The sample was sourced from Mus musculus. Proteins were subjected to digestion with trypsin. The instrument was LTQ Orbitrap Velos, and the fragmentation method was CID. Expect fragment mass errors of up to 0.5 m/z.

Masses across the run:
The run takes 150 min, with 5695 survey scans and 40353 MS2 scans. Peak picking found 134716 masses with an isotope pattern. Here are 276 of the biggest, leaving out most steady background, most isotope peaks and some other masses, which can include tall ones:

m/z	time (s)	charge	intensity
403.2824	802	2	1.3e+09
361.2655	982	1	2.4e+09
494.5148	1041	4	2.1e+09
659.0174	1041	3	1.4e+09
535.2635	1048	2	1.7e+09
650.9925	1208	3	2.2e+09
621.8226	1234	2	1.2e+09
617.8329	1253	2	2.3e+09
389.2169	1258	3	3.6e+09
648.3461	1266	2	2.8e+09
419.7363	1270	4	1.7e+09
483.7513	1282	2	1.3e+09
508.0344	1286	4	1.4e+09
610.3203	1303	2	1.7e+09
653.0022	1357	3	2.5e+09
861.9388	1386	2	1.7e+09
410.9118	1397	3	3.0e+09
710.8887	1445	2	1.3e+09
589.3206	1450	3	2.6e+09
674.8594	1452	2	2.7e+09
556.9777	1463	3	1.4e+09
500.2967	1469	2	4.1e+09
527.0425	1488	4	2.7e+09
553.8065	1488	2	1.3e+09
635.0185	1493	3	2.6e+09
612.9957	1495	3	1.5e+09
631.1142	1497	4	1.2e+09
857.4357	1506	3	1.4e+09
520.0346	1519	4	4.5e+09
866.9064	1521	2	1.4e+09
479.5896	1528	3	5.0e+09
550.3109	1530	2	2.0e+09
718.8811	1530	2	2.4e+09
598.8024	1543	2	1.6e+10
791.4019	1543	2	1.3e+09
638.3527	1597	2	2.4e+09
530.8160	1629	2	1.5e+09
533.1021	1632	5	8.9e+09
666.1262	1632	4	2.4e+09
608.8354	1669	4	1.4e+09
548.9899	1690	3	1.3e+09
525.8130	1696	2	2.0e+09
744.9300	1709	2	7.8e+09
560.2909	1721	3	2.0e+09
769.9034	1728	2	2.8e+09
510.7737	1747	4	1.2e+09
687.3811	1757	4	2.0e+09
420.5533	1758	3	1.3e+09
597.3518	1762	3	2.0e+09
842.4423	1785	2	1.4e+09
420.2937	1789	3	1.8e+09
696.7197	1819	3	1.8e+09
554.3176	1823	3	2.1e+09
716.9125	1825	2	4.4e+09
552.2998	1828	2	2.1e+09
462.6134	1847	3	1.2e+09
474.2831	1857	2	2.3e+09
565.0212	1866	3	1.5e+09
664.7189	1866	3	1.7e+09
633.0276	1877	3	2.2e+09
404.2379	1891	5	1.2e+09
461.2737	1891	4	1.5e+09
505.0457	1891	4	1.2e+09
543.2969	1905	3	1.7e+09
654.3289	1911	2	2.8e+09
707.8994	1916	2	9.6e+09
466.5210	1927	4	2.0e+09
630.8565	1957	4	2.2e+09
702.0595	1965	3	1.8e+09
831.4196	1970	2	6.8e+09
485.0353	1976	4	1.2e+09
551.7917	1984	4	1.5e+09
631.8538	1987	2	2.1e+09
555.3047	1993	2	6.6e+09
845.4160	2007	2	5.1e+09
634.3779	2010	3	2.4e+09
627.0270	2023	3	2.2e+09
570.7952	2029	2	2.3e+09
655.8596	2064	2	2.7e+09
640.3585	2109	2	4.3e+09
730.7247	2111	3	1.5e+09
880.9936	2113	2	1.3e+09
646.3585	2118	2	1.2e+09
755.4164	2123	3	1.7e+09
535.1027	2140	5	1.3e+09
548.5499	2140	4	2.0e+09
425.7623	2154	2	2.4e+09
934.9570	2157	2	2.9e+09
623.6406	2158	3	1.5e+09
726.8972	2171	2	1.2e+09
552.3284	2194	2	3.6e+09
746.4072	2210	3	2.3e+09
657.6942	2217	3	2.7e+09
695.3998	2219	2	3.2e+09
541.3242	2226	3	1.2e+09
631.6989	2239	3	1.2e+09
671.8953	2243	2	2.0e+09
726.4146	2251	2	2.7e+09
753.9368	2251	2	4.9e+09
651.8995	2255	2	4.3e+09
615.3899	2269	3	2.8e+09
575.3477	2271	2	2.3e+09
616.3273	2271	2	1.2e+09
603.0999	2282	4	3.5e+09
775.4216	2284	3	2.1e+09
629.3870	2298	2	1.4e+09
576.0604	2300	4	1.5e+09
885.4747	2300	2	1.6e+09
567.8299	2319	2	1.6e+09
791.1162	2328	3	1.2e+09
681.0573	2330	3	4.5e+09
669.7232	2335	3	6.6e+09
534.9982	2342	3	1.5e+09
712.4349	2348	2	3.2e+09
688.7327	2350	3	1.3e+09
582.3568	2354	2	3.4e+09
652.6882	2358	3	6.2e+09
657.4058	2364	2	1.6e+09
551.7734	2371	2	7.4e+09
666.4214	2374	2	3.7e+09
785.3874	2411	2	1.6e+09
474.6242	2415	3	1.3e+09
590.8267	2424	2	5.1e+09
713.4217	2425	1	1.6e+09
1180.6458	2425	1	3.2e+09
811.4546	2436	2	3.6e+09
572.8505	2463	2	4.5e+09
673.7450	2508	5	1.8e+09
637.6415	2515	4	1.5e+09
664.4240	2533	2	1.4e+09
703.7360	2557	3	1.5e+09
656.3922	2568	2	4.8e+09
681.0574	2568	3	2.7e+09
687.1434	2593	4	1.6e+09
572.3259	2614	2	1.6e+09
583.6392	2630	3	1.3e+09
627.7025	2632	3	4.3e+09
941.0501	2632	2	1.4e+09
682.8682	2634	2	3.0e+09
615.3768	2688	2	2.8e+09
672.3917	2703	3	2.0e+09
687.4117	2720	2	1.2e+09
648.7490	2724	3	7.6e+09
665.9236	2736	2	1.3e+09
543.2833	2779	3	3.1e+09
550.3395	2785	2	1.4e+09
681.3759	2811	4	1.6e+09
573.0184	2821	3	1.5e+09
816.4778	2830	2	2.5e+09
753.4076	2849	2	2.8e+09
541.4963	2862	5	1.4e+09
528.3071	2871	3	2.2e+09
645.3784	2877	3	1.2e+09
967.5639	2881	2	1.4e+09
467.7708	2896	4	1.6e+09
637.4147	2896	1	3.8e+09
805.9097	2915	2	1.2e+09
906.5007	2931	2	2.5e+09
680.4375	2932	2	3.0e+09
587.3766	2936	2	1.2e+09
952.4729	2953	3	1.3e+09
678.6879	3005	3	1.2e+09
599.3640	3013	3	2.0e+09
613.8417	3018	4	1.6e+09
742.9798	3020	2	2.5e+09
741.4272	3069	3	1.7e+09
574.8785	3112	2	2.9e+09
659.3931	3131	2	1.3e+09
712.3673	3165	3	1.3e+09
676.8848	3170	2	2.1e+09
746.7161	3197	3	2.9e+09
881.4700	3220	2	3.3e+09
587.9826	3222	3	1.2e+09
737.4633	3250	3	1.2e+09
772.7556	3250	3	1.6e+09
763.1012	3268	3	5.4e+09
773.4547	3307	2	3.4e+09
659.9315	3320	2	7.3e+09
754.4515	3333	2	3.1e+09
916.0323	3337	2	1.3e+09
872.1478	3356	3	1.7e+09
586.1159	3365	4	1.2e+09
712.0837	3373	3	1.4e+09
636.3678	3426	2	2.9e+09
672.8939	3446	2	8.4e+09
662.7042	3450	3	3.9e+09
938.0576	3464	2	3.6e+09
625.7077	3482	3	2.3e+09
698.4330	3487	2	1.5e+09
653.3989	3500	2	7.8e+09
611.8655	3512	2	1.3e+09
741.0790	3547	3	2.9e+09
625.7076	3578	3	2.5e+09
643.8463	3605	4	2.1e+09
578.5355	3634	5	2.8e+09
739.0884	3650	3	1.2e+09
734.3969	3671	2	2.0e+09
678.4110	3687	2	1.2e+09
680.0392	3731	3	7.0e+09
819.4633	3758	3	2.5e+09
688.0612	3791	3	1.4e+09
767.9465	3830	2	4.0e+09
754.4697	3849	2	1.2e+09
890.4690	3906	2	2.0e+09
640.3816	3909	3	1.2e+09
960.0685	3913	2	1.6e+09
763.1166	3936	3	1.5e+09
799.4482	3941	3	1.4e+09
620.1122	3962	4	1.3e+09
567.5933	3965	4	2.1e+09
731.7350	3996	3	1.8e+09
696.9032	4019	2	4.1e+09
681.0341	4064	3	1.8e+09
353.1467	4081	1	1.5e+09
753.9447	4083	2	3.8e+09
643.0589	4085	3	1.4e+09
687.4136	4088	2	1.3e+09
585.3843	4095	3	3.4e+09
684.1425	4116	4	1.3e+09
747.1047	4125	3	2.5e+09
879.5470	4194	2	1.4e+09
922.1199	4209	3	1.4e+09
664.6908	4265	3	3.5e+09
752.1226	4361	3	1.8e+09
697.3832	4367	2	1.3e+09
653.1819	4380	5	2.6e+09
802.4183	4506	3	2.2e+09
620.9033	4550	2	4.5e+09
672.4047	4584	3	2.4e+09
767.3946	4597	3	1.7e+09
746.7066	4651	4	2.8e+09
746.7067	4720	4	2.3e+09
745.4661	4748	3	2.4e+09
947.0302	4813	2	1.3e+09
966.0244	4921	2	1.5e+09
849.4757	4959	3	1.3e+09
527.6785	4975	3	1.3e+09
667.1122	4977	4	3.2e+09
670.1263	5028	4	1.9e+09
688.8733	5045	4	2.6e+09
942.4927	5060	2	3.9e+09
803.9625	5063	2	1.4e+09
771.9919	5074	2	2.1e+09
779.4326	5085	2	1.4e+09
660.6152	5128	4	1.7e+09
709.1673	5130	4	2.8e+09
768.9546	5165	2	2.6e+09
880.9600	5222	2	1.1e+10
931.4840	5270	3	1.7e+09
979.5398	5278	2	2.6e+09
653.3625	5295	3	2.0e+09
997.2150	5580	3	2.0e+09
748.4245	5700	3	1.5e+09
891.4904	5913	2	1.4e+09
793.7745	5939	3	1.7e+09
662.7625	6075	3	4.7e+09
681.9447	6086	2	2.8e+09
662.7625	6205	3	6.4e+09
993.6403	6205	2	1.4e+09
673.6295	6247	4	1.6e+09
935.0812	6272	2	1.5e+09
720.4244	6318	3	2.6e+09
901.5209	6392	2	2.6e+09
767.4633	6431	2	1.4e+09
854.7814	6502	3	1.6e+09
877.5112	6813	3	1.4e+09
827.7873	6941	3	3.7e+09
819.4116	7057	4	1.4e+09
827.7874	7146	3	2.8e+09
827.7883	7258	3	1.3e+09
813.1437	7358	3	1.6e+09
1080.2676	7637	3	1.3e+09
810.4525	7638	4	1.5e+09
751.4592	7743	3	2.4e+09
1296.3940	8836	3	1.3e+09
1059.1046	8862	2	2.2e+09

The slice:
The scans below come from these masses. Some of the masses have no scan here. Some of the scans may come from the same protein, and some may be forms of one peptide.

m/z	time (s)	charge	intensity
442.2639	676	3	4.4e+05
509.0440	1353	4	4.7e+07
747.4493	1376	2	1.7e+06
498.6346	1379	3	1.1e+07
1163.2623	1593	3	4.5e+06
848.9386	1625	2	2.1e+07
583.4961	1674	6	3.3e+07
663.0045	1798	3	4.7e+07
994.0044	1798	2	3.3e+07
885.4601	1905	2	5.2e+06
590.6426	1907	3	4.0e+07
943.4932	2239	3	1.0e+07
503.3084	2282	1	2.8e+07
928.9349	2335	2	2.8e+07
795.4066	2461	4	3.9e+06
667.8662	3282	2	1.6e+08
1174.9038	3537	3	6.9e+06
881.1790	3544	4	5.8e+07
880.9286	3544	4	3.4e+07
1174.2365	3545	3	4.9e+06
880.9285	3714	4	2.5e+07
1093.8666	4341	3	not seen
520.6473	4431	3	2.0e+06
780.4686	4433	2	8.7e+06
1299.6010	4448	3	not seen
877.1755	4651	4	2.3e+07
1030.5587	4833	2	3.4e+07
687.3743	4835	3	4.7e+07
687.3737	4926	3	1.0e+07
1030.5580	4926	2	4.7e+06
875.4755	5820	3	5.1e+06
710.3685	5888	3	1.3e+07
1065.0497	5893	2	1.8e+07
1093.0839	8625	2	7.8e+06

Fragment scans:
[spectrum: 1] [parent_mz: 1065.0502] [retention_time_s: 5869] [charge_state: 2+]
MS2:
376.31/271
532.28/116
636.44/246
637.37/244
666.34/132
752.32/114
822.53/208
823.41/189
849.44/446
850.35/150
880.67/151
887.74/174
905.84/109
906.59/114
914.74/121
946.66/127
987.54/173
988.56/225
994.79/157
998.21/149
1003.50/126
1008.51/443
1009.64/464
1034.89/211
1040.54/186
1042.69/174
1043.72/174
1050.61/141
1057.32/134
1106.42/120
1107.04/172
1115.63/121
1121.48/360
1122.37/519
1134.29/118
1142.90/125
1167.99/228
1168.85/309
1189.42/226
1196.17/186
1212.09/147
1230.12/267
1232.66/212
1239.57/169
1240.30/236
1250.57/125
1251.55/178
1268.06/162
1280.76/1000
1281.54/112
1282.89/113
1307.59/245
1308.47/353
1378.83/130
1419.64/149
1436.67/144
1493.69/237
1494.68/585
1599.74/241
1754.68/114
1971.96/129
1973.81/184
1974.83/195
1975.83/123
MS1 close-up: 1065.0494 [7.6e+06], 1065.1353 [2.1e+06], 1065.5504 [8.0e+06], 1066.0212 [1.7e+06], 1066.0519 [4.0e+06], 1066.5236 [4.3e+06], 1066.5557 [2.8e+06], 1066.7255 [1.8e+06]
Best candidate: [TMT6plex]-GLMYQWIEQDMEK[TMT6plex]
Reliability: 0.90
Also possible: none
Fragment annotation:
376.31,y(1)
636.44,y(3)
666.34,a(4)
822.53,b(5)
1008.51,y(6)
1121.48,y(7)
1232.66,b(8)-H2O
1250.57,b(8)
1307.59,y(8)
1378.83,b(9)
1493.69,b(10)

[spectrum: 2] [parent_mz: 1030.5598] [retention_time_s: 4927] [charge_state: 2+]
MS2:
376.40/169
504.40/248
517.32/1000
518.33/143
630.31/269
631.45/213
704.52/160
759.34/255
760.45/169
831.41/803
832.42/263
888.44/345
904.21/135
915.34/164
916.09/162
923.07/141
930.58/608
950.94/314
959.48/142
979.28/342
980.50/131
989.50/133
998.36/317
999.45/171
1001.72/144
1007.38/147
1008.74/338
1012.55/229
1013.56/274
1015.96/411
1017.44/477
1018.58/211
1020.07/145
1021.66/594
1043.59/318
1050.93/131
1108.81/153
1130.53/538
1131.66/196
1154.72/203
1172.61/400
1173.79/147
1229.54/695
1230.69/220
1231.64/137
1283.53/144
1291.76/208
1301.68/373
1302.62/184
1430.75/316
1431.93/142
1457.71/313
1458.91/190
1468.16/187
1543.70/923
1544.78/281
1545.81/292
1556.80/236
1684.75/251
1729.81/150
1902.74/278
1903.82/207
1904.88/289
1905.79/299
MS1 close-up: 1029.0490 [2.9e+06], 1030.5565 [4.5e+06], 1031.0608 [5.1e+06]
Best candidate: [TMT6plex]-TADLEEELVC[Nethylmaleimide]VQK[TMT6plex]
Reliability: 0.99
Also possible: none
Fragment annotation:
376.40,y(1)
504.40,y(2)
517.32,b(3)
518.33,b(3) isotope
630.31,b(4)
759.34,b(5)
831.41,y(4)
832.42,y(4) isotope
888.44,b(6)
930.58,y(5)
989.50,a(7)
1017.44,b(7)
1018.58,b(7) isotope
1021.66,precursor-H2O++
1043.59,y(6)
1130.53,b(8)
1131.66,b(8) isotope
1154.72,y(7)-H2O
1172.61,y(7)
1173.79,y(7) isotope
1229.54,b(9)
1230.69,b(9) isotope
1301.68,y(8)
1302.62,y(8) isotope
1430.75,y(9)
1431.93,y(9) isotope
1457.71,b(10)
1458.91,b(10) isotope
1543.70,y(10)
1544.78,y(10) isotope
1556.80,b(11)
1684.75,b(12)
1729.81,y(12)

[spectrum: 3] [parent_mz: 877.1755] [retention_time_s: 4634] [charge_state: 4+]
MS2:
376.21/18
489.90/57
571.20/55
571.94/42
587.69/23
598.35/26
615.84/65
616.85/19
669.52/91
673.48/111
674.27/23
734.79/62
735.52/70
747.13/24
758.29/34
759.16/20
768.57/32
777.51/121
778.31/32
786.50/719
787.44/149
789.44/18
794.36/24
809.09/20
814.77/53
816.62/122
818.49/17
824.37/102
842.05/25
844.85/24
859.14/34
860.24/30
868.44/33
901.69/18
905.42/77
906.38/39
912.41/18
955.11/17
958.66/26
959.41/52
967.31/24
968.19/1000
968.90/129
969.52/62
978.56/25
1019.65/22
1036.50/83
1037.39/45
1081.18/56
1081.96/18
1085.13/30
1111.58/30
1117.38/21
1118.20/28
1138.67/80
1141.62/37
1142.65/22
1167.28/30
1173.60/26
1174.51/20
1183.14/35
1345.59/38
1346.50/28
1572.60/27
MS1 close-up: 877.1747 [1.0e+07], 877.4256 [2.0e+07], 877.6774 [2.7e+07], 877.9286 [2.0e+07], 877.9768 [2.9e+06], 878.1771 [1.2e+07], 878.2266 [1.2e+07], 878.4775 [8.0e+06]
Best candidate: [TMT6plex]-YK[TMT6plex]VEYPVMYSTDPEN[Deamidated]GHMFNC[Nethylmaleimide]IQR
Reliability: 0.95
Also possible: none
Fragment annotation:
489.90,b(4)++
615.84,y(9)++
669.52,b(7)++
673.48,y(10)++
758.29,y(5)
759.16,y(5) isotope
777.51,y(12)-H2O++
786.50,y(12)++
816.62,b(9)++
824.37,b(17)+++
905.42,y(6)
906.38,y(6) isotope
968.19,b(12)++
978.56,b(4)
1036.50,y(7)
1037.39,y(7) isotope
1081.18,b(14)++
1085.13,y(17)++
1138.67,b(15)++
1141.62,b(5)
1142.65,b(5) isotope
1167.28,b(16)++
1173.60,y(8)
1174.51,y(8) isotope
1183.14,y(19)++
1345.59,y(10)
1346.50,y(10) isotope

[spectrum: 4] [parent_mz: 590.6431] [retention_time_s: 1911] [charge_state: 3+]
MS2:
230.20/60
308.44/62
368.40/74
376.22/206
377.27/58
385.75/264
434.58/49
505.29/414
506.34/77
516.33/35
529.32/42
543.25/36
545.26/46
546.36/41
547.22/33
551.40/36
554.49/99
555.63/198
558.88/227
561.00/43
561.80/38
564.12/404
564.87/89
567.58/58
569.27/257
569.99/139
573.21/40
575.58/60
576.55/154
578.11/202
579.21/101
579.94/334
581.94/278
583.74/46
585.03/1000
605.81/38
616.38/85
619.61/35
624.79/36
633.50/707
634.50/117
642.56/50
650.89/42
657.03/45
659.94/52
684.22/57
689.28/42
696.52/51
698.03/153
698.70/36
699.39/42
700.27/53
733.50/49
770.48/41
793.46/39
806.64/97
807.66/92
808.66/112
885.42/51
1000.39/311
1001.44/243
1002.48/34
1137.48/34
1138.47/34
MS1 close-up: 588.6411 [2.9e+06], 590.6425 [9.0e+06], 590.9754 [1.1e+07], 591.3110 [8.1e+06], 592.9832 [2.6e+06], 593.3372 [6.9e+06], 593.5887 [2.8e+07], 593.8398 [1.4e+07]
Best candidate: [TMT6plex]-C[Nethylmaleimide]ALGWDHQEK[TMT6plex]
Reliability: 0.99
Also possible: none
Fragment annotation:
376.22,y(1)
377.27,y(1) isotope
385.75,y(4)++
505.29,y(2)
506.34,y(2) isotope
529.32,b(2)
564.87,y(7)++
569.27,b(7)++
585.03,precursor-H2O+++
616.38,y(3)-NH3
633.50,b(8)++ or y(3)
657.03,y(9)++
698.03,b(9)++
699.39,b(4)
770.48,y(4)
1000.39,b(6)
1001.44,b(6) isotope
1137.48,b(7)

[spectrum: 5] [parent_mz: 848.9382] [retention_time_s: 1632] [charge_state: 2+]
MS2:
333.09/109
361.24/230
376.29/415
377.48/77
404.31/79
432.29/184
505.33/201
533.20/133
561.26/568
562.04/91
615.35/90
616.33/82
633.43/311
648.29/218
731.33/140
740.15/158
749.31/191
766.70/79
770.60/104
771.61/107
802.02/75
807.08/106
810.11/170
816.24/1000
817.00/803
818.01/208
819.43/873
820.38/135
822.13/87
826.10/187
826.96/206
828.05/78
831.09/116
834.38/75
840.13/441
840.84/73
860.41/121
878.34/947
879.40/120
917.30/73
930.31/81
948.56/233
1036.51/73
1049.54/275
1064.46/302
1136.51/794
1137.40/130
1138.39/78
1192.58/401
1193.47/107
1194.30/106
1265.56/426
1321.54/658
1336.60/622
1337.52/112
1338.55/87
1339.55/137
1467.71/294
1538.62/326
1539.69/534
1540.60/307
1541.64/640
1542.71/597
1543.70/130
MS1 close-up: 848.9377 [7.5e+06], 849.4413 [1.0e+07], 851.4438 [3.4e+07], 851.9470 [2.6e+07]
Best candidate: [TMT6plex]-MAESTEWQEK[TMT6plex]
Reliability: 0.99
Also possible: none
Fragment annotation:
333.09,a(1)
361.24,b(1)
376.29,y(1)
377.48,y(1) isotope
404.31,a(2)
432.29,b(2)
505.33,y(2)
533.20,a(3)
561.26,b(3)
615.35,y(3)-H2O
633.43,y(3) or y(8)++
648.29,b(4)
731.33,b(5)-H2O
749.31,b(5)
819.43,y(4)
820.38,y(4) isotope
840.13,precursor-H2O++
860.41,b(6)-H2O
878.34,b(6)
879.40,b(6) isotope
948.56,y(5)
1036.51,a(7)
1049.54,y(6)
1064.46,b(7)
1136.51,y(7)
1137.40,y(7) isotope
1192.58,b(8)
1193.47,b(8) isotope
1265.56,y(8)
1321.54,b(9)
1336.60,y(9)
1337.52,y(9) isotope

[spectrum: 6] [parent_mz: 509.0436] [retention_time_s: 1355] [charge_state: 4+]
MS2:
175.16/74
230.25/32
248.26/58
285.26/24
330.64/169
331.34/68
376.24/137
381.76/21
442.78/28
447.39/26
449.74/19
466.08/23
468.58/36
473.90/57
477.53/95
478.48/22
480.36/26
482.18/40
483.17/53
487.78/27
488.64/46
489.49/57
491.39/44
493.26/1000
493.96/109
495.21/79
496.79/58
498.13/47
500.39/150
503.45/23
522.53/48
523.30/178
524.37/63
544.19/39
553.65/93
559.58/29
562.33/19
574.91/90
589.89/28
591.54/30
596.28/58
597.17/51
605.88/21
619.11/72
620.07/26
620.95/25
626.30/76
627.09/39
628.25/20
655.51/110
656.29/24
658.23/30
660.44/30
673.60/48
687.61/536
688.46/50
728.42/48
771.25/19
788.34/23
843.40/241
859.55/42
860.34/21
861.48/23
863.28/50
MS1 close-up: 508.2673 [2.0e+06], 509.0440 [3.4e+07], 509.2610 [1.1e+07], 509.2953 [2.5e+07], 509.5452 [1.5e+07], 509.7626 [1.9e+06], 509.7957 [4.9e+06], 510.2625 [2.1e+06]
Best candidate: no peptide assigned

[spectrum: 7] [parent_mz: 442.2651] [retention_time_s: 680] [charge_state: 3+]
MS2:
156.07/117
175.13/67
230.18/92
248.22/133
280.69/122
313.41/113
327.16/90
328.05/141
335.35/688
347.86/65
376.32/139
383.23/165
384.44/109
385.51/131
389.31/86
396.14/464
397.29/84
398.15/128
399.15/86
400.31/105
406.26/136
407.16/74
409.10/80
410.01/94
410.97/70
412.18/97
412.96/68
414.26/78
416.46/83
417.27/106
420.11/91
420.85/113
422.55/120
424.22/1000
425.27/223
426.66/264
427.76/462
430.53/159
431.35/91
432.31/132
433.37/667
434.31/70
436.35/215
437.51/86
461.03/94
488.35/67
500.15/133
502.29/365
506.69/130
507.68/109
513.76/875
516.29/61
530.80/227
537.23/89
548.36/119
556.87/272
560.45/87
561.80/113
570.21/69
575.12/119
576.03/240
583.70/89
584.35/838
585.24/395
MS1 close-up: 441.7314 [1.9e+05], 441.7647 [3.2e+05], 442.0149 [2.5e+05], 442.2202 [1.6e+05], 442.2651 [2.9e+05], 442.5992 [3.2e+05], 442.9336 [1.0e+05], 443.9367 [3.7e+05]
Best candidate: none found

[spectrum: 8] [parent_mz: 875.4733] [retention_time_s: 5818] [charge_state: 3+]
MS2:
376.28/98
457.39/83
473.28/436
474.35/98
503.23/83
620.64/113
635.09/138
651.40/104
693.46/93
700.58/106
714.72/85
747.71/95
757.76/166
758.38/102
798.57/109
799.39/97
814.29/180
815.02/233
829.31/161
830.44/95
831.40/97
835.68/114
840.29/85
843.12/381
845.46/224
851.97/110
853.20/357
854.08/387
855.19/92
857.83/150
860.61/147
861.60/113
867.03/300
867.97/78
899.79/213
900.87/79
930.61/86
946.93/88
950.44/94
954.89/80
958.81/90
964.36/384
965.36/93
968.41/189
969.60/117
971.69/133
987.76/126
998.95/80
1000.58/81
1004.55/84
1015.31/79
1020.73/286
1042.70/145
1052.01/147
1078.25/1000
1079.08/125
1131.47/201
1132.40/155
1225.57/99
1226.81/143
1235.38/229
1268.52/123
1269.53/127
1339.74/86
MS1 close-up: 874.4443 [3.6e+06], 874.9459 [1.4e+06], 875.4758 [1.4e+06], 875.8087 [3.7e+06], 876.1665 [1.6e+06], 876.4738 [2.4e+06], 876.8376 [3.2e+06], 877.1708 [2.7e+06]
Best candidate: [TMT6plex]-GTDVITLLNTVHYDSDQFK[TMT6plex]
Reliability: 0.80
Also possible: none
Fragment annotation:
376.28,y(1)
503.23,b(3)
651.40,y(3)
747.71,b(12)++
829.31,b(13)++
853.20,y(5)
950.44,y(6)-H2O
968.41,y(6)
969.60,y(6) isotope
987.76,b(16)++
1042.70,b(8) or b(17)-H2O++
1131.47,y(7)
1132.40,y(7) isotope
1268.52,y(8)

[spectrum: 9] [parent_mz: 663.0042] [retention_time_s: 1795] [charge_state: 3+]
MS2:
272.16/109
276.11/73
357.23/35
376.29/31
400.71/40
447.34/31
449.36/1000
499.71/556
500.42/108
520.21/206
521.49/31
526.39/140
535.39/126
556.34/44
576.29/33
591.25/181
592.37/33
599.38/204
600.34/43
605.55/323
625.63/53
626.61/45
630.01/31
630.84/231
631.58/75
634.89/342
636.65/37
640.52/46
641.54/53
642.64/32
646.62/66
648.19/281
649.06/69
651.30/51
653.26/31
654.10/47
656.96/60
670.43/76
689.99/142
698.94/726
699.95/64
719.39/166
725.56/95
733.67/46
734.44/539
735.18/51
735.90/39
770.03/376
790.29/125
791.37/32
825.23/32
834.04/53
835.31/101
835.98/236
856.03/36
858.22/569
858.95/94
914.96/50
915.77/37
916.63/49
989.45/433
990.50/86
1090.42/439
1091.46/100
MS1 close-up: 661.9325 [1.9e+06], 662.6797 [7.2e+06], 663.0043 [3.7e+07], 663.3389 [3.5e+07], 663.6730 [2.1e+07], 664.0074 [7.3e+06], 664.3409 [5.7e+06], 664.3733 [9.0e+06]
Best candidate: [Acetyl]-MFQAAGAAQATPSHEAK[TMT6plex]
Reliability: 0.99
Also possible: none
Fragment annotation:
376.29,y(1)
447.34,y(2)
449.36,b(3) or y(6)++
499.71,y(7)++
520.21,b(4)
526.39,y(8)-H2O++
535.39,y(8)++
576.29,y(3)
591.25,b(5)
592.37,b(5) isotope
599.38,y(9)++
605.55,y(16)+++
634.89,y(10)++
648.19,b(6)
649.06,b(6) isotope
670.43,y(11)++
689.99,y(12)-H2O++
698.94,y(12)++
719.39,b(7)
725.56,y(13)-H2O++
734.44,y(13)++
770.03,y(14)++
790.29,b(8)
791.37,b(8) isotope
834.04,y(15)++
989.45,b(10)
990.50,b(10) isotope
1090.42,b(11)
1091.46,b(11) isotope

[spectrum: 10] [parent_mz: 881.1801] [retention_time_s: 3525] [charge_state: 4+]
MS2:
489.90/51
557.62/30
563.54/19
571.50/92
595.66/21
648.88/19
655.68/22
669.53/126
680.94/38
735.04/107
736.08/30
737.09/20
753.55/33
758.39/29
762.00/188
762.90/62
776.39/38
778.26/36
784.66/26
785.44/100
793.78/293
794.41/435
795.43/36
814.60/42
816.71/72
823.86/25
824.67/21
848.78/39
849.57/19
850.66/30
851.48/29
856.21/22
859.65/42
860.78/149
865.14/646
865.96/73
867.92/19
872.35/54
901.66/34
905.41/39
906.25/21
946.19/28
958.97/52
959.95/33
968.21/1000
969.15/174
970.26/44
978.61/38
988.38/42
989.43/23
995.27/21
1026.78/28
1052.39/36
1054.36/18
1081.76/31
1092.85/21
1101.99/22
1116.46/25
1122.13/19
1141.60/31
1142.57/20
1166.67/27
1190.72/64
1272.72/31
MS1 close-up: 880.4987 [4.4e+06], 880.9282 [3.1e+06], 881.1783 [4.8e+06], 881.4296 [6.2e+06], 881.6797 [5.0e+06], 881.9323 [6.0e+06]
Best candidate: [TMT6plex]-YK[TMT6plex]VEYPVMYSTDPENGHM[Oxidation]FNC[Nethylmaleimide]IQR with an M+1 precursor
Reliability: 0.95
Also possible: none
Fragment annotation:
571.50,b(5)++
669.53,b(7)++
735.04,b(8)++
758.39,y(5)
762.00,y(18)+++
793.78,y(12)++
905.41,y(6)
906.25,y(6) isotope
968.21,b(12)++
978.61,b(4)
1052.39,y(7)
1141.60,b(5)
1142.57,b(5) isotope
1166.67,b(16)++
1190.72,y(19)++

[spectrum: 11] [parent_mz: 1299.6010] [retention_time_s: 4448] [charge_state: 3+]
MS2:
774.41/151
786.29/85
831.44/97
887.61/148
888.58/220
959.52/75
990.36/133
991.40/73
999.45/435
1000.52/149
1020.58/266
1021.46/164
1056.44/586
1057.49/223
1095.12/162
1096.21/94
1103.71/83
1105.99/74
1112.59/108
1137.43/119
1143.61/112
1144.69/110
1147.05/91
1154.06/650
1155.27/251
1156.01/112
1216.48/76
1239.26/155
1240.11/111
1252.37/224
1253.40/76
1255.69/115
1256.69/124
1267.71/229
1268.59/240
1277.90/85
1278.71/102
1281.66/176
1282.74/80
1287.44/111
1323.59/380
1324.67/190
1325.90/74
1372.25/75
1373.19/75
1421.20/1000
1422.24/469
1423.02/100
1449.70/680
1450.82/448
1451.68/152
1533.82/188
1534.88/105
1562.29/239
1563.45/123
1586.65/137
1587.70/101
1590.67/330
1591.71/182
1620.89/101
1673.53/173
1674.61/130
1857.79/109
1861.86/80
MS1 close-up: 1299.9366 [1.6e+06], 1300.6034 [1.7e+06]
Best candidate: [TMT6plex]-GSQGSQGPAGPP[Oxidation]GPP[Oxidation]GPP[Oxidation]GPP[Oxidation]GVSGGGYDFGFEGDFYR
Reliability: 0.25
Also possible: [TMT6plex]-GSQGSQGPAGP[Oxidation]PGPP[Oxidation]GPP[Oxidation]GPP[Oxidation]GVSGGGYDFGFEGDFYR (0.05)
Same sequence; the site is what is uncertain.
Fragment annotation, taking the likeliest candidate:
774.41,b(6)
786.29,y(6)
831.44,b(7)
990.36,y(8)
991.40,y(8) isotope
999.45,b(9)
1000.52,b(9) isotope
1020.58,y(19)++
1056.44,b(10)
1057.49,b(10) isotope
1103.71,b(23)-H2O++
1112.59,b(23)++
1137.43,y(9)
1147.05,b(24)-H2O++
1154.06,y(22)++
1156.01,b(24)++
1239.26,y(24)++
1252.37,y(10)
1253.40,y(10) isotope
1287.44,y(25)++
1323.59,b(13)
1324.67,b(13) isotope
1421.20,y(28)++
1449.70,y(29)++
1533.82,y(31)++ or b(15)
1562.29,y(32)++
1586.65,y(14)
1587.70,y(14) isotope
1590.67,b(16)
1591.71,b(16) isotope
1620.89,b(33)++
1673.53,y(15)
1674.61,y(15) isotope
1857.79,b(19)
1861.86,b(37)++

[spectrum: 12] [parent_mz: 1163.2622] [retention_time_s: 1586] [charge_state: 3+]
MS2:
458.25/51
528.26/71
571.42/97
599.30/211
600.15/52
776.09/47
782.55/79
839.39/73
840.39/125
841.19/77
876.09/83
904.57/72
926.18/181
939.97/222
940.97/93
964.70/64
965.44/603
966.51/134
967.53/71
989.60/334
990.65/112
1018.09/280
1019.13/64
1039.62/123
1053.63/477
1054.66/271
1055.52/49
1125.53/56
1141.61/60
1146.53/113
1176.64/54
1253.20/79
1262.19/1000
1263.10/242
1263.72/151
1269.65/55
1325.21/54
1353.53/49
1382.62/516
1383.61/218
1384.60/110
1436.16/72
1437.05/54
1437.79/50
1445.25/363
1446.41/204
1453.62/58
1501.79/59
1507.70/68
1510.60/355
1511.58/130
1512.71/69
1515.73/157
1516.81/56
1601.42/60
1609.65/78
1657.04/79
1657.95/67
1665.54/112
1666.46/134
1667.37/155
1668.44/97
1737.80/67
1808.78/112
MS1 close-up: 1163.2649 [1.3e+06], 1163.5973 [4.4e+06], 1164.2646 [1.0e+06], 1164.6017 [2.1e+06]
Best candidate: [TMT6plex]-GPSGAPGPDGNK[TMT6plex]GEAGAVGAP[Oxidation]GSAGASGPGGLPGER
Reliability: 0.90
Also possible: none
Fragment annotation:
458.25,y(4)
528.26,b(4)
571.42,y(5)
599.30,b(5)
600.15,b(5) isotope
776.09,b(13)++
782.55,y(8)
839.39,y(9)
840.39,b(14)++
876.09,b(15)++
904.57,b(16)++
926.18,y(10)
939.97,b(17)++
965.44,b(9)
966.51,b(9) isotope
989.60,b(18)++
1018.09,b(19)++
1053.63,b(20)++
1125.53,y(13)
1176.64,y(25)++
1253.20,y(27)-H2O++
1262.19,y(27)++
1269.65,y(15)
1325.21,b(27)++
1353.53,b(28)++
1382.62,y(16)
1383.61,y(16) isotope
1436.16,y(31)-H2O++
1445.25,y(31)++
1453.62,y(17)
1510.60,y(18)
1511.58,y(18) isotope
1515.73,b(32)++
1601.42,y(35)++
1609.65,y(19)
1737.80,y(21)
1808.78,y(22)

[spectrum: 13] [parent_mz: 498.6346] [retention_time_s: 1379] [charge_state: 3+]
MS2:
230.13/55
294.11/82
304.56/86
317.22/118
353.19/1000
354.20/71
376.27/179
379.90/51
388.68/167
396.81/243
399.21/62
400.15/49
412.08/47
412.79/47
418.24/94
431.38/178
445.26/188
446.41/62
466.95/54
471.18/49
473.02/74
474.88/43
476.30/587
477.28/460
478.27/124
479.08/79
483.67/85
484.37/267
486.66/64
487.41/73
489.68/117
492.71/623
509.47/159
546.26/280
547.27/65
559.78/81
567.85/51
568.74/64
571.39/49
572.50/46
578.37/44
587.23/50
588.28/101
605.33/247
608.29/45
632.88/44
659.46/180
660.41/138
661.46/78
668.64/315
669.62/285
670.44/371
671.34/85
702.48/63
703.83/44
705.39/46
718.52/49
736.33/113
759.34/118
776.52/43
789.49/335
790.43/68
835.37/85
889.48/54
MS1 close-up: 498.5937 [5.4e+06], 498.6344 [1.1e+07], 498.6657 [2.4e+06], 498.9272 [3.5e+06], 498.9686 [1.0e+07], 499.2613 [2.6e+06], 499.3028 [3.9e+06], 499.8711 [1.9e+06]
Best candidate: [TMT6plex]-RFGDAIQTK[TMT6plex]
Reliability: 0.99
Also possible: none
Fragment annotation:
353.19,b(4)++
376.27,y(1)
388.68,b(5)++
445.26,b(6)++
492.71,precursor-H2O+++
509.47,b(7)++
559.78,b(8)++
588.28,y(3)-NH3
605.33,y(3)
705.39,b(4)
718.52,y(4)
776.52,b(5)
789.49,y(5)
790.43,y(5) isotope
889.48,b(6)

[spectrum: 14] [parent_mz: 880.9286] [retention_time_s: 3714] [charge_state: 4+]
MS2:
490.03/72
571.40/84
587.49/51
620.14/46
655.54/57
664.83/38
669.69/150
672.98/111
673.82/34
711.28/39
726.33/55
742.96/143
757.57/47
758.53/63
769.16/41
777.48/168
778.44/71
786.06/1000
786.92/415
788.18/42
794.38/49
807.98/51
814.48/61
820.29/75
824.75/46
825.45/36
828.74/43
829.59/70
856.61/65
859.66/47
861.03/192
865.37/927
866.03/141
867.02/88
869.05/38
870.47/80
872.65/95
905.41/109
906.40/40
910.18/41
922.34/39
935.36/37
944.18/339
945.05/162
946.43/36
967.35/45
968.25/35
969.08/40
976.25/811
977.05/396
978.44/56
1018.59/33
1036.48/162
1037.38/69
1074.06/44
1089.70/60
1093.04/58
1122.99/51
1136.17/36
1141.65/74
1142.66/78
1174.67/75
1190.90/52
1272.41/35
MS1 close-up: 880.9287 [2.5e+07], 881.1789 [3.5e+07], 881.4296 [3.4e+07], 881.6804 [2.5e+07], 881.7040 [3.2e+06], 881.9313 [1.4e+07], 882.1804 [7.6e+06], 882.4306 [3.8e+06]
Relative to scan 3, this peptide measures about 15.01 Da heavier. Recurring here: that scan's b(5), b(7)++, y(6), y(7) and y(12)++. Shifted by that mass, divided by the ion's charge: that scan's b(16)++ to 1174.67.
Best candidate: [TMT6plex]-YK[TMT6plex]VEYPVM[Oxidation]YSTDPENGHMFNC[Nethylmaleimide]IQR
Reliability: 0.99
Also possible: none
Fragment annotation:
571.40,b(5)++
669.69,b(7)++
672.98,y(10)++
742.96,b(8)++
786.06,y(12)++
905.41,y(6)
906.40,y(6) isotope
976.25,b(12)++
1036.48,y(7)
1037.38,y(7) isotope
1141.65,b(5)
1174.67,b(16)++

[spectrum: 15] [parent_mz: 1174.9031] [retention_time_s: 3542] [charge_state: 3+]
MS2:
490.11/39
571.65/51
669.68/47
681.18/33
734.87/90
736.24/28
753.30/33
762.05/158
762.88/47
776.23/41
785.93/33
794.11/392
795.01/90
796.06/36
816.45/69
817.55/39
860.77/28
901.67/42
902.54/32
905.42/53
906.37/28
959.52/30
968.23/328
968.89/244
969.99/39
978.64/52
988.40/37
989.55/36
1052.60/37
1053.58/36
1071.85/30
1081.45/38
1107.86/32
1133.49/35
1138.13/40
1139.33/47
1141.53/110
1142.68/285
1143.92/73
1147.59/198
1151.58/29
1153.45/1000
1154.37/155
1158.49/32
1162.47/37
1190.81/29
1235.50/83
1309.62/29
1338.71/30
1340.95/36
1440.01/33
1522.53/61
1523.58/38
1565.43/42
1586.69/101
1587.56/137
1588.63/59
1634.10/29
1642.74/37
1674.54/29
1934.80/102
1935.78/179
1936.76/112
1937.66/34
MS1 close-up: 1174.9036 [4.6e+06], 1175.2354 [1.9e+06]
Best candidate: [TMT6plex]-YK[TMT6plex]VEYPVMYSTDPEN[Deamidated]GHM[Oxidation]FNC[Nethylmaleimide]IQR with an M+1 precursor
Reliability: 0.65
Also possible: [TMT6plex]-YK[TMT6plex]VEYPVMYSTDPENGHM[Oxidation]FNC[Nethylmaleimide]IQR with an M+2 precursor (0.20); [TMT6plex]-YK[TMT6plex]VEYPVMYSTDPENGHM[Oxidation]FN[Deamidated]C[Nethylmaleimide]IQR with an M+1 precursor (0.05)
A deamidated peptide is hard to tell from a heavier isotope of the unmodified one.
Fragment annotation, taking the likeliest candidate:
681.18,y(10)++
734.87,b(8)++
762.05,y(18)+++
794.11,y(12)++
816.45,b(9)++
905.42,y(6)
906.37,y(6) isotope
968.23,b(12)++
978.64,b(4)
1133.49,y(18)-H2O++
1141.53,b(5)
1142.68,y(18)++
1235.50,b(17)++
1565.43,y(23)++
1587.56,y(12)
1588.63,y(12) isotope
1674.54,b(23)++
1934.80,b(12)

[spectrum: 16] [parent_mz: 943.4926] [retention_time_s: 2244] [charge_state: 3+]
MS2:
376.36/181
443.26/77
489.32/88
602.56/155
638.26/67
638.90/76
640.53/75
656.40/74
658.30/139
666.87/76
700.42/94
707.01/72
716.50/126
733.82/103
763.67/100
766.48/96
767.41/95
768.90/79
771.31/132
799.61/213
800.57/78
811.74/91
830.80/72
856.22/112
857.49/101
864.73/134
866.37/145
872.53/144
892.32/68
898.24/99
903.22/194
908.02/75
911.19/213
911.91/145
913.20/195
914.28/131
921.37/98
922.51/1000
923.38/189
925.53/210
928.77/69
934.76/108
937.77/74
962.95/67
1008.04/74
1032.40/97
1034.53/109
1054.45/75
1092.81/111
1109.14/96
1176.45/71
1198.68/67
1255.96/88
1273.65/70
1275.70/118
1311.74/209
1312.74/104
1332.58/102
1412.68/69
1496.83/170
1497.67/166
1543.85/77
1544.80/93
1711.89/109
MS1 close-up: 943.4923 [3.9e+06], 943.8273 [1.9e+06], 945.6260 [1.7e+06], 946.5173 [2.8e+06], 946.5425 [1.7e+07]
Best candidate: [TMT6plex]-GENGIVGPTGSVGAAGPSGPNGPPGPVGSR
Reliability: 0.90
Also possible: none
Fragment annotation:
638.26,y(14)++
666.87,y(15)++
700.42,b(5)
766.48,y(8)
799.61,b(6)
800.57,b(6) isotope
898.24,b(19)++
925.53,a(8)
1032.40,b(22)++
1034.53,y(11)
1198.68,b(11)
1255.96,b(27)++
1275.70,y(14)
1332.58,y(15)
1496.83,b(15)
1497.67,b(15) isotope

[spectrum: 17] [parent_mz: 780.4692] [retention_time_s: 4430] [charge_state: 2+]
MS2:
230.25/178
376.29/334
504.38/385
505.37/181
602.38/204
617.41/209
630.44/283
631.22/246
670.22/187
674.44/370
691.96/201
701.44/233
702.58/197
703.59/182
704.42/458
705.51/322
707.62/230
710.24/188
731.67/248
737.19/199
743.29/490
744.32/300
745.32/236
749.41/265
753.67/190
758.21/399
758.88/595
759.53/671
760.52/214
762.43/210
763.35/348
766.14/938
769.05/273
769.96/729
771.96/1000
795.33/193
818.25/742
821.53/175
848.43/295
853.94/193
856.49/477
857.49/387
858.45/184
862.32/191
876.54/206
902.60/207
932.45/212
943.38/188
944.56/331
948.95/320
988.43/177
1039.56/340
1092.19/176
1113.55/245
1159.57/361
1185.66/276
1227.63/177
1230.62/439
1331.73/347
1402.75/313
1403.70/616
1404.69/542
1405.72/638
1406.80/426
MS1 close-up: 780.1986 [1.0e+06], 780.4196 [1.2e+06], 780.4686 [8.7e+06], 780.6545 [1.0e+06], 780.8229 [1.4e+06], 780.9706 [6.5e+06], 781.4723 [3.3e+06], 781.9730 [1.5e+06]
Best candidate: [TMT6plex]-TAC[Nethylmaleimide]ILSLQK[TMT6plex]
Reliability: 0.90
Also possible: none
Fragment annotation:
376.29,y(1)
504.38,y(2)
602.38,a(3)
617.41,y(3)
630.44,b(3)
704.42,y(4)
743.29,b(4)
744.32,b(4) isotope
856.49,b(5)
943.38,b(6)

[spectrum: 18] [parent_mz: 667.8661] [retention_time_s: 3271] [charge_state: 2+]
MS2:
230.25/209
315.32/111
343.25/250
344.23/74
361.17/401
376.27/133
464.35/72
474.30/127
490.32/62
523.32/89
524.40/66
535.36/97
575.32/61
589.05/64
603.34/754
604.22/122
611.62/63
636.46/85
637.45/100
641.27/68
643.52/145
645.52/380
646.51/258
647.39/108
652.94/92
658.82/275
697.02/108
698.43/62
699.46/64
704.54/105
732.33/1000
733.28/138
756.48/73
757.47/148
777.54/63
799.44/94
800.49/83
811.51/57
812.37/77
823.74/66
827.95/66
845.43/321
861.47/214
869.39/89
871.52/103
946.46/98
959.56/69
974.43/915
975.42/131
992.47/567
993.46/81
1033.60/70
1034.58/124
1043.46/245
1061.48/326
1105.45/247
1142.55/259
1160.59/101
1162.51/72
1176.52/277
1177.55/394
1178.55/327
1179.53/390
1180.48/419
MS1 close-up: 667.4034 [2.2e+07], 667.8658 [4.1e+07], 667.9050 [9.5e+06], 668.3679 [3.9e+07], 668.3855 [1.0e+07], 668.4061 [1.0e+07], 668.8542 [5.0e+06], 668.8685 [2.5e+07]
Best candidate: [TMT6plex]-LMEELESVR
Reliability: 0.99
Also possible: none
Fragment annotation:
315.32,a(1)
343.25,b(1)
361.17,y(3)
474.30,b(2)
490.32,y(4)
575.32,a(3)
603.34,y(5) or b(3)
658.82,precursor-H2O++
732.33,y(6)
733.28,y(6) isotope
845.43,b(5)
861.47,y(7)
946.46,a(6)
974.43,b(6)
992.47,y(8)
993.46,y(8) isotope
1033.60,a(7)
1043.46,b(7)-H2O
1061.48,b(7)
1142.55,b(8)-H2O
1160.59,b(8)

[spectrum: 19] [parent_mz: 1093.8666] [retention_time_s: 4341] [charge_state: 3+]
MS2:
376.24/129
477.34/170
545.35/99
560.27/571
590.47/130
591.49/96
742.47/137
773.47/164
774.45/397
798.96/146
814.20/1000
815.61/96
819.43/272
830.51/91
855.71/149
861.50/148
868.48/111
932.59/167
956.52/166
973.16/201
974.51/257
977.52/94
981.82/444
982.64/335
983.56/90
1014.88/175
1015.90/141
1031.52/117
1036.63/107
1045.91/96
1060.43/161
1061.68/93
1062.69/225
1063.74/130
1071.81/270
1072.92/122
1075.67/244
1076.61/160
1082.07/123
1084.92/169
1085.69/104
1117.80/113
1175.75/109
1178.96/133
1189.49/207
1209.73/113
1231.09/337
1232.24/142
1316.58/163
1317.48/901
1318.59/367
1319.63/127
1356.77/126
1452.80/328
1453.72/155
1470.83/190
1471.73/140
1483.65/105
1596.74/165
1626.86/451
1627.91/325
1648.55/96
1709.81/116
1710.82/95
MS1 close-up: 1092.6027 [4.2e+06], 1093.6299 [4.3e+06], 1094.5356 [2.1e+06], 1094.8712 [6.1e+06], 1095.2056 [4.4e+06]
Best candidate: [TMT6plex]-SEPETTGEEQPSFSEVQQQLC[Nethylmaleimide]NTK[TMT6plex]
Reliability: 0.90
Also possible: none
Fragment annotation:
376.24,y(1)
477.34,y(2)
742.47,b(12)-H2O++
773.47,b(5)
819.43,y(4)
868.48,b(14)++
932.59,y(5)
981.82,y(14)++
1045.91,y(15)++
1060.43,b(8) or y(6)
1189.49,b(9)
1231.09,b(20)++
1316.58,y(8)
1317.48,b(10)
1318.59,b(10) isotope
1452.80,b(23)++
1483.65,b(12)-H2O

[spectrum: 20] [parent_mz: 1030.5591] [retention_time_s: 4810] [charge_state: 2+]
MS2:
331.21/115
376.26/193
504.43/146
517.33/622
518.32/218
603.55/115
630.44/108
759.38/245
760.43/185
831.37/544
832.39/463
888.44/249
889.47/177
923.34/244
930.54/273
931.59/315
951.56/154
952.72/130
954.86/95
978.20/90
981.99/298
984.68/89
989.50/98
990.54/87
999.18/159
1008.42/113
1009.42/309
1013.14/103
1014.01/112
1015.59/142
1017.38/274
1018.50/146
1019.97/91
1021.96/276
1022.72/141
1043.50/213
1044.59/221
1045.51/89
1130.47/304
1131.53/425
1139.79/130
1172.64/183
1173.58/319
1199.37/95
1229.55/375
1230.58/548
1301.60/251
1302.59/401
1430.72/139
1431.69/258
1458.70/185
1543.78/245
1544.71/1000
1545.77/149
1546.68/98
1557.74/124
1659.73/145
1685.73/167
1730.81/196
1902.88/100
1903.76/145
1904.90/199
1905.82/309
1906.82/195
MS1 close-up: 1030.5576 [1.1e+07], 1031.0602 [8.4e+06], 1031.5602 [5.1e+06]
The same precursor as scan 2, but 2 min earlier. Shared peaks include that scan's y(1), y(4), y(5), y(6), y(7), y(8), y(9) and y(10).
Best candidate: [TMT6plex]-TADLEEELVC[Nethylmaleimide]VQK[TMT6plex]
Reliability: 0.99
Also possible: none
Fragment annotation:
331.21,b(1)
376.26,y(1)
517.33,b(3)
518.32,b(3) isotope
630.44,b(4)
759.38,b(5)
831.37,y(4)
888.44,b(6)
889.47,b(6) isotope
930.54,y(5)
1017.38,b(7)
1018.50,b(7) isotope
1043.50,y(6)
1130.47,b(8)
1172.64,y(7)
1229.55,b(9)
1301.60,y(8)
1430.72,y(9)
1543.78,y(10)

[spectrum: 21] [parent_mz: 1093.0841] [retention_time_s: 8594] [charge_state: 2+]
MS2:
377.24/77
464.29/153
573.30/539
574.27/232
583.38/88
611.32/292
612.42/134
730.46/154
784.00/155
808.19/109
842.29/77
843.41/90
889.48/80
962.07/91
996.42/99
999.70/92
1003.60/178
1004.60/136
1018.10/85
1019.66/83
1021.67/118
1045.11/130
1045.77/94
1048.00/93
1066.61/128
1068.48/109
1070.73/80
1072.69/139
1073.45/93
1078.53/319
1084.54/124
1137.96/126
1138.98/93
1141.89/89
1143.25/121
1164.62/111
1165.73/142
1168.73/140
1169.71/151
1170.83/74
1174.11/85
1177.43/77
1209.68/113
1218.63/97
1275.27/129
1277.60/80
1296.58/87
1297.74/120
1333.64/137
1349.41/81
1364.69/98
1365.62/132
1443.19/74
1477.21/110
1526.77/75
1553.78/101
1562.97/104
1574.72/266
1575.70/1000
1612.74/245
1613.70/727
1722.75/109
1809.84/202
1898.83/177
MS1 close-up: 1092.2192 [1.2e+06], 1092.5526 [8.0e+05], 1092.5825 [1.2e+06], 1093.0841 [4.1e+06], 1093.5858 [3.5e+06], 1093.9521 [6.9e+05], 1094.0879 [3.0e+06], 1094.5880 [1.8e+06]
Best candidate: [TMT6plex]-FSFPLSLFQGSGDGVEIR
Reliability: 0.99
Also possible: none
Fragment annotation:
377.24,b(1)
464.29,b(2)
573.30,y(5)
574.27,y(5) isotope
583.38,a(3)
611.32,b(3)
612.42,b(3) isotope
730.46,y(14)-H2O++
889.48,y(9)
1003.60,b(7)-H2O
1004.60,b(7)-H2O isotope
1021.67,b(7)
1164.62,y(11)
1168.73,b(8)
1277.60,y(12)
1296.58,b(9)
1364.69,y(13)
1574.72,y(15)
1612.74,b(13)

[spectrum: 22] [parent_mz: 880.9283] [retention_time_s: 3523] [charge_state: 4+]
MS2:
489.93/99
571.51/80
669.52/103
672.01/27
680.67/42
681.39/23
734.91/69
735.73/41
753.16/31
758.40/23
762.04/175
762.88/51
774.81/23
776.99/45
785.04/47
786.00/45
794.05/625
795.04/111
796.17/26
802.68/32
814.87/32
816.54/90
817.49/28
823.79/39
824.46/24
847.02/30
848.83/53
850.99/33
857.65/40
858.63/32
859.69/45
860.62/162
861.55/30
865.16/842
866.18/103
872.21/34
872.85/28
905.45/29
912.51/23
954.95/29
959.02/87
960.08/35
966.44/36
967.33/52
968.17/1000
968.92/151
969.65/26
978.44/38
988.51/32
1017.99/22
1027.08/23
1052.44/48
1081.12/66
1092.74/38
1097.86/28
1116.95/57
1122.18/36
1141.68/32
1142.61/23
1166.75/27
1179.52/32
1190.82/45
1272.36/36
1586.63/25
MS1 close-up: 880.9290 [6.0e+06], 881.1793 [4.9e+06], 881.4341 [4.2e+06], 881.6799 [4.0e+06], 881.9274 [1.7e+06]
Same precursor as scan 14, but 3 min earlier. A modification may sit on another residue here, which would move the fragments between the two sites. Shared peaks include that scan's b(5), b(7)++ and y(6).
Best candidate: [TMT6plex]-YK[TMT6plex]VEYPVMYSTDPENGHM[Oxidation]FNC[Nethylmaleimide]IQR
Reliability: 0.99
Also possible: none
Fragment annotation:
489.93,b(4)++
669.52,b(7)++
758.40,y(5)
762.04,y(18)+++
794.05,y(12)++
816.54,b(9)++
905.45,y(6)
959.02,b(12)-H2O++
968.17,b(12)++
1027.08,y(16)++
1052.44,y(7)
1081.12,b(14)++
1092.74,y(17)++
1141.68,b(5)
1142.61,b(5) isotope
1166.75,b(16)++
1586.63,y(12)

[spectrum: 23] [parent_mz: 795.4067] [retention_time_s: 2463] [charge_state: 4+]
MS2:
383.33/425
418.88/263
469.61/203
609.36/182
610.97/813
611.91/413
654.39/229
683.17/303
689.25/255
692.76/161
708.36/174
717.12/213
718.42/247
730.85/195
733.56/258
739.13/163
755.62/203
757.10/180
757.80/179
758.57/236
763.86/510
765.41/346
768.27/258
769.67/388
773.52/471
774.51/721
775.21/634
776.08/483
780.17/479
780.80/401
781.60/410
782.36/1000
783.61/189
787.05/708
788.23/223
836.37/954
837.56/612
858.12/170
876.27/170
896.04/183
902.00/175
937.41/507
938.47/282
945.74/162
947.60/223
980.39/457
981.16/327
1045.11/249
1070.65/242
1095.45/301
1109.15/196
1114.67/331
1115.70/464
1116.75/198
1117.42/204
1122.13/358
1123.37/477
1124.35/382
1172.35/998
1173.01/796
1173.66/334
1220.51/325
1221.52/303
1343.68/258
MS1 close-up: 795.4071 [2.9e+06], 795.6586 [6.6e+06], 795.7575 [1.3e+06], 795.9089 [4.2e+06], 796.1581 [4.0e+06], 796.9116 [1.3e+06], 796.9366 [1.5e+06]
Best candidate: [TMT6plex]-GPPGAVGAPGPQGFQGPAGEPGEPGQTGPAGPR
Reliability: 0.90
Also possible: none
Fragment annotation:
418.88,b(8)++
609.36,b(5)
708.36,b(6)
739.13,y(16)++
765.41,b(7)
836.37,b(8)
837.56,b(8) isotope
937.41,y(10)
938.47,y(10) isotope
980.39,b(20)++
1095.45,y(23)++
1123.37,y(12) or y(24)++
1172.35,y(25)++
1220.51,y(13)
1221.52,y(13) isotope

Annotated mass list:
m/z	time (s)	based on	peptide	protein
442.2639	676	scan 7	unknown	-
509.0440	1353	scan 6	unknown	-
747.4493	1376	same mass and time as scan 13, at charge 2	[TMT6plex]-RFGDAIQTK[TMT6plex]	Golgb1
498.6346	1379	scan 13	[TMT6plex]-RFGDAIQTK[TMT6plex]	Golgb1
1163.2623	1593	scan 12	[TMT6plex]-GPSGAPGPDGNK[TMT6plex]GEAGAVGAP[Oxidation]GSAGASGPGGLPGER	Col1a2
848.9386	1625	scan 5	[TMT6plex]-MAESTEWQEK[TMT6plex]	Golgb1
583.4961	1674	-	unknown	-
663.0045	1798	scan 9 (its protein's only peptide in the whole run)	[Acetyl]-MFQAAGAAQATPSHEAK[TMT6plex]	Limd2 (rests on one peptide)
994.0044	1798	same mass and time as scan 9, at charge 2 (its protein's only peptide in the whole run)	[Acetyl]-MFQAAGAAQATPSHEAK[TMT6plex]	Limd2 (rests on one peptide)
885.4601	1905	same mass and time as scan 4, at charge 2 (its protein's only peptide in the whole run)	[TMT6plex]-C[Nethylmaleimide]ALGWDHQEK[TMT6plex]	Cttn (rests on one peptide)
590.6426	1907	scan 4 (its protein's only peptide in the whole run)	[TMT6plex]-C[Nethylmaleimide]ALGWDHQEK[TMT6plex]	Cttn (rests on one peptide)
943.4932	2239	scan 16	[TMT6plex]-GENGIVGPTGSVGAAGPSGPNGPPGPVGSR	Col1a2
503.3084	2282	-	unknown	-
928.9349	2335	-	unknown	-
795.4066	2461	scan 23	[TMT6plex]-GPPGAVGAPGPQGFQGPAGEPGEPGQTGPAGPR	Col1a2
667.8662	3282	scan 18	[TMT6plex]-LMEELESVR	Golgb1
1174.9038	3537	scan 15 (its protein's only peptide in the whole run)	[TMT6plex]-YK[TMT6plex]VEYPVMYSTDPEN[Deamidated]GHM[Oxidation]FNC[Nethylmaleimide]IQR with an M+1 precursor (uncertain)	Mgst3 (rests on one peptide)
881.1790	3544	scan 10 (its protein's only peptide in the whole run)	[TMT6plex]-YK[TMT6plex]VEYPVMYSTDPENGHM[Oxidation]FNC[Nethylmaleimide]IQR with an M+1 precursor	Mgst3 (rests on one peptide)
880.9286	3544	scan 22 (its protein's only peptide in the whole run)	[TMT6plex]-YK[TMT6plex]VEYPVMYSTDPENGHM[Oxidation]FNC[Nethylmaleimide]IQR	Mgst3 (rests on one peptide)
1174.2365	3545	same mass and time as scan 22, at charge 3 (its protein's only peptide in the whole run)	[TMT6plex]-YK[TMT6plex]VEYPVMYSTDPENGHM[Oxidation]FNC[Nethylmaleimide]IQR	Mgst3 (rests on one peptide)
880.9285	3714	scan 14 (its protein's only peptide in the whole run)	[TMT6plex]-YK[TMT6plex]VEYPVM[Oxidation]YSTDPENGHMFNC[Nethylmaleimide]IQR	Mgst3 (rests on one peptide)
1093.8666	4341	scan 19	[TMT6plex]-SEPETTGEEQPSFSEVQQQLC[Nethylmaleimide]NTK[TMT6plex]	Golgb1
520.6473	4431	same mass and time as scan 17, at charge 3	[TMT6plex]-TAC[Nethylmaleimide]ILSLQK[TMT6plex]	Golgb1
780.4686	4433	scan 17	[TMT6plex]-TAC[Nethylmaleimide]ILSLQK[TMT6plex]	Golgb1
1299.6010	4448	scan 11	[TMT6plex]-GSQGSQGPAGPP[Oxidation]GPP[Oxidation]GPP[Oxidation]GPP[Oxidation]GVSGGGYDFGFEGDFYR (only a guess)	Col1a2, if the peptide is right
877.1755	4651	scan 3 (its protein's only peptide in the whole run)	[TMT6plex]-YK[TMT6plex]VEYPVMYSTDPEN[Deamidated]GHMFNC[Nethylmaleimide]IQR	Mgst3 (rests on one peptide)
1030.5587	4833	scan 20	[TMT6plex]-TADLEEELVC[Nethylmaleimide]VQK[TMT6plex]	Golgb1
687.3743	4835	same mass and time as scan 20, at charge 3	[TMT6plex]-TADLEEELVC[Nethylmaleimide]VQK[TMT6plex]	Golgb1
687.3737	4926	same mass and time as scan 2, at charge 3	[TMT6plex]-TADLEEELVC[Nethylmaleimide]VQK[TMT6plex]	Golgb1
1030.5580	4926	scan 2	[TMT6plex]-TADLEEELVC[Nethylmaleimide]VQK[TMT6plex]	Golgb1
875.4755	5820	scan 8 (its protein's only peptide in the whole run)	[TMT6plex]-GTDVITLLNTVHYDSDQFK[TMT6plex] (uncertain)	Cyp2f2, if the peptide is right (rests on one peptide)
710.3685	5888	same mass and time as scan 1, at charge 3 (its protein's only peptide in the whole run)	[TMT6plex]-GLMYQWIEQDMEK[TMT6plex]	Nt5dc2 (rests on one peptide)
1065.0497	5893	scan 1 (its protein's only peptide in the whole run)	[TMT6plex]-GLMYQWIEQDMEK[TMT6plex]	Nt5dc2 (rests on one peptide)
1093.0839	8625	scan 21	[TMT6plex]-FSFPLSLFQGSGDGVEIR	Eif2b5

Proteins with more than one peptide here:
- Scans 2, 5, 13, 17, 18, 19 and 20: 6 peptides of Golgb1 protein (Golgb1, B2RWW2). These scans cover residues 386-394, 1575-1583, 1587-1596, 2202-2210, 2636-2648 and 3103-3126 of its 3238 residues.
- Scans 12, 16 and 23: 3 peptides of Collagen alpha-2(I) chain (Col1a2, Q01149). These scans cover residues 106-138, 616-651 and 754-783 of its 1372 residues. Scan 11 may belong here too.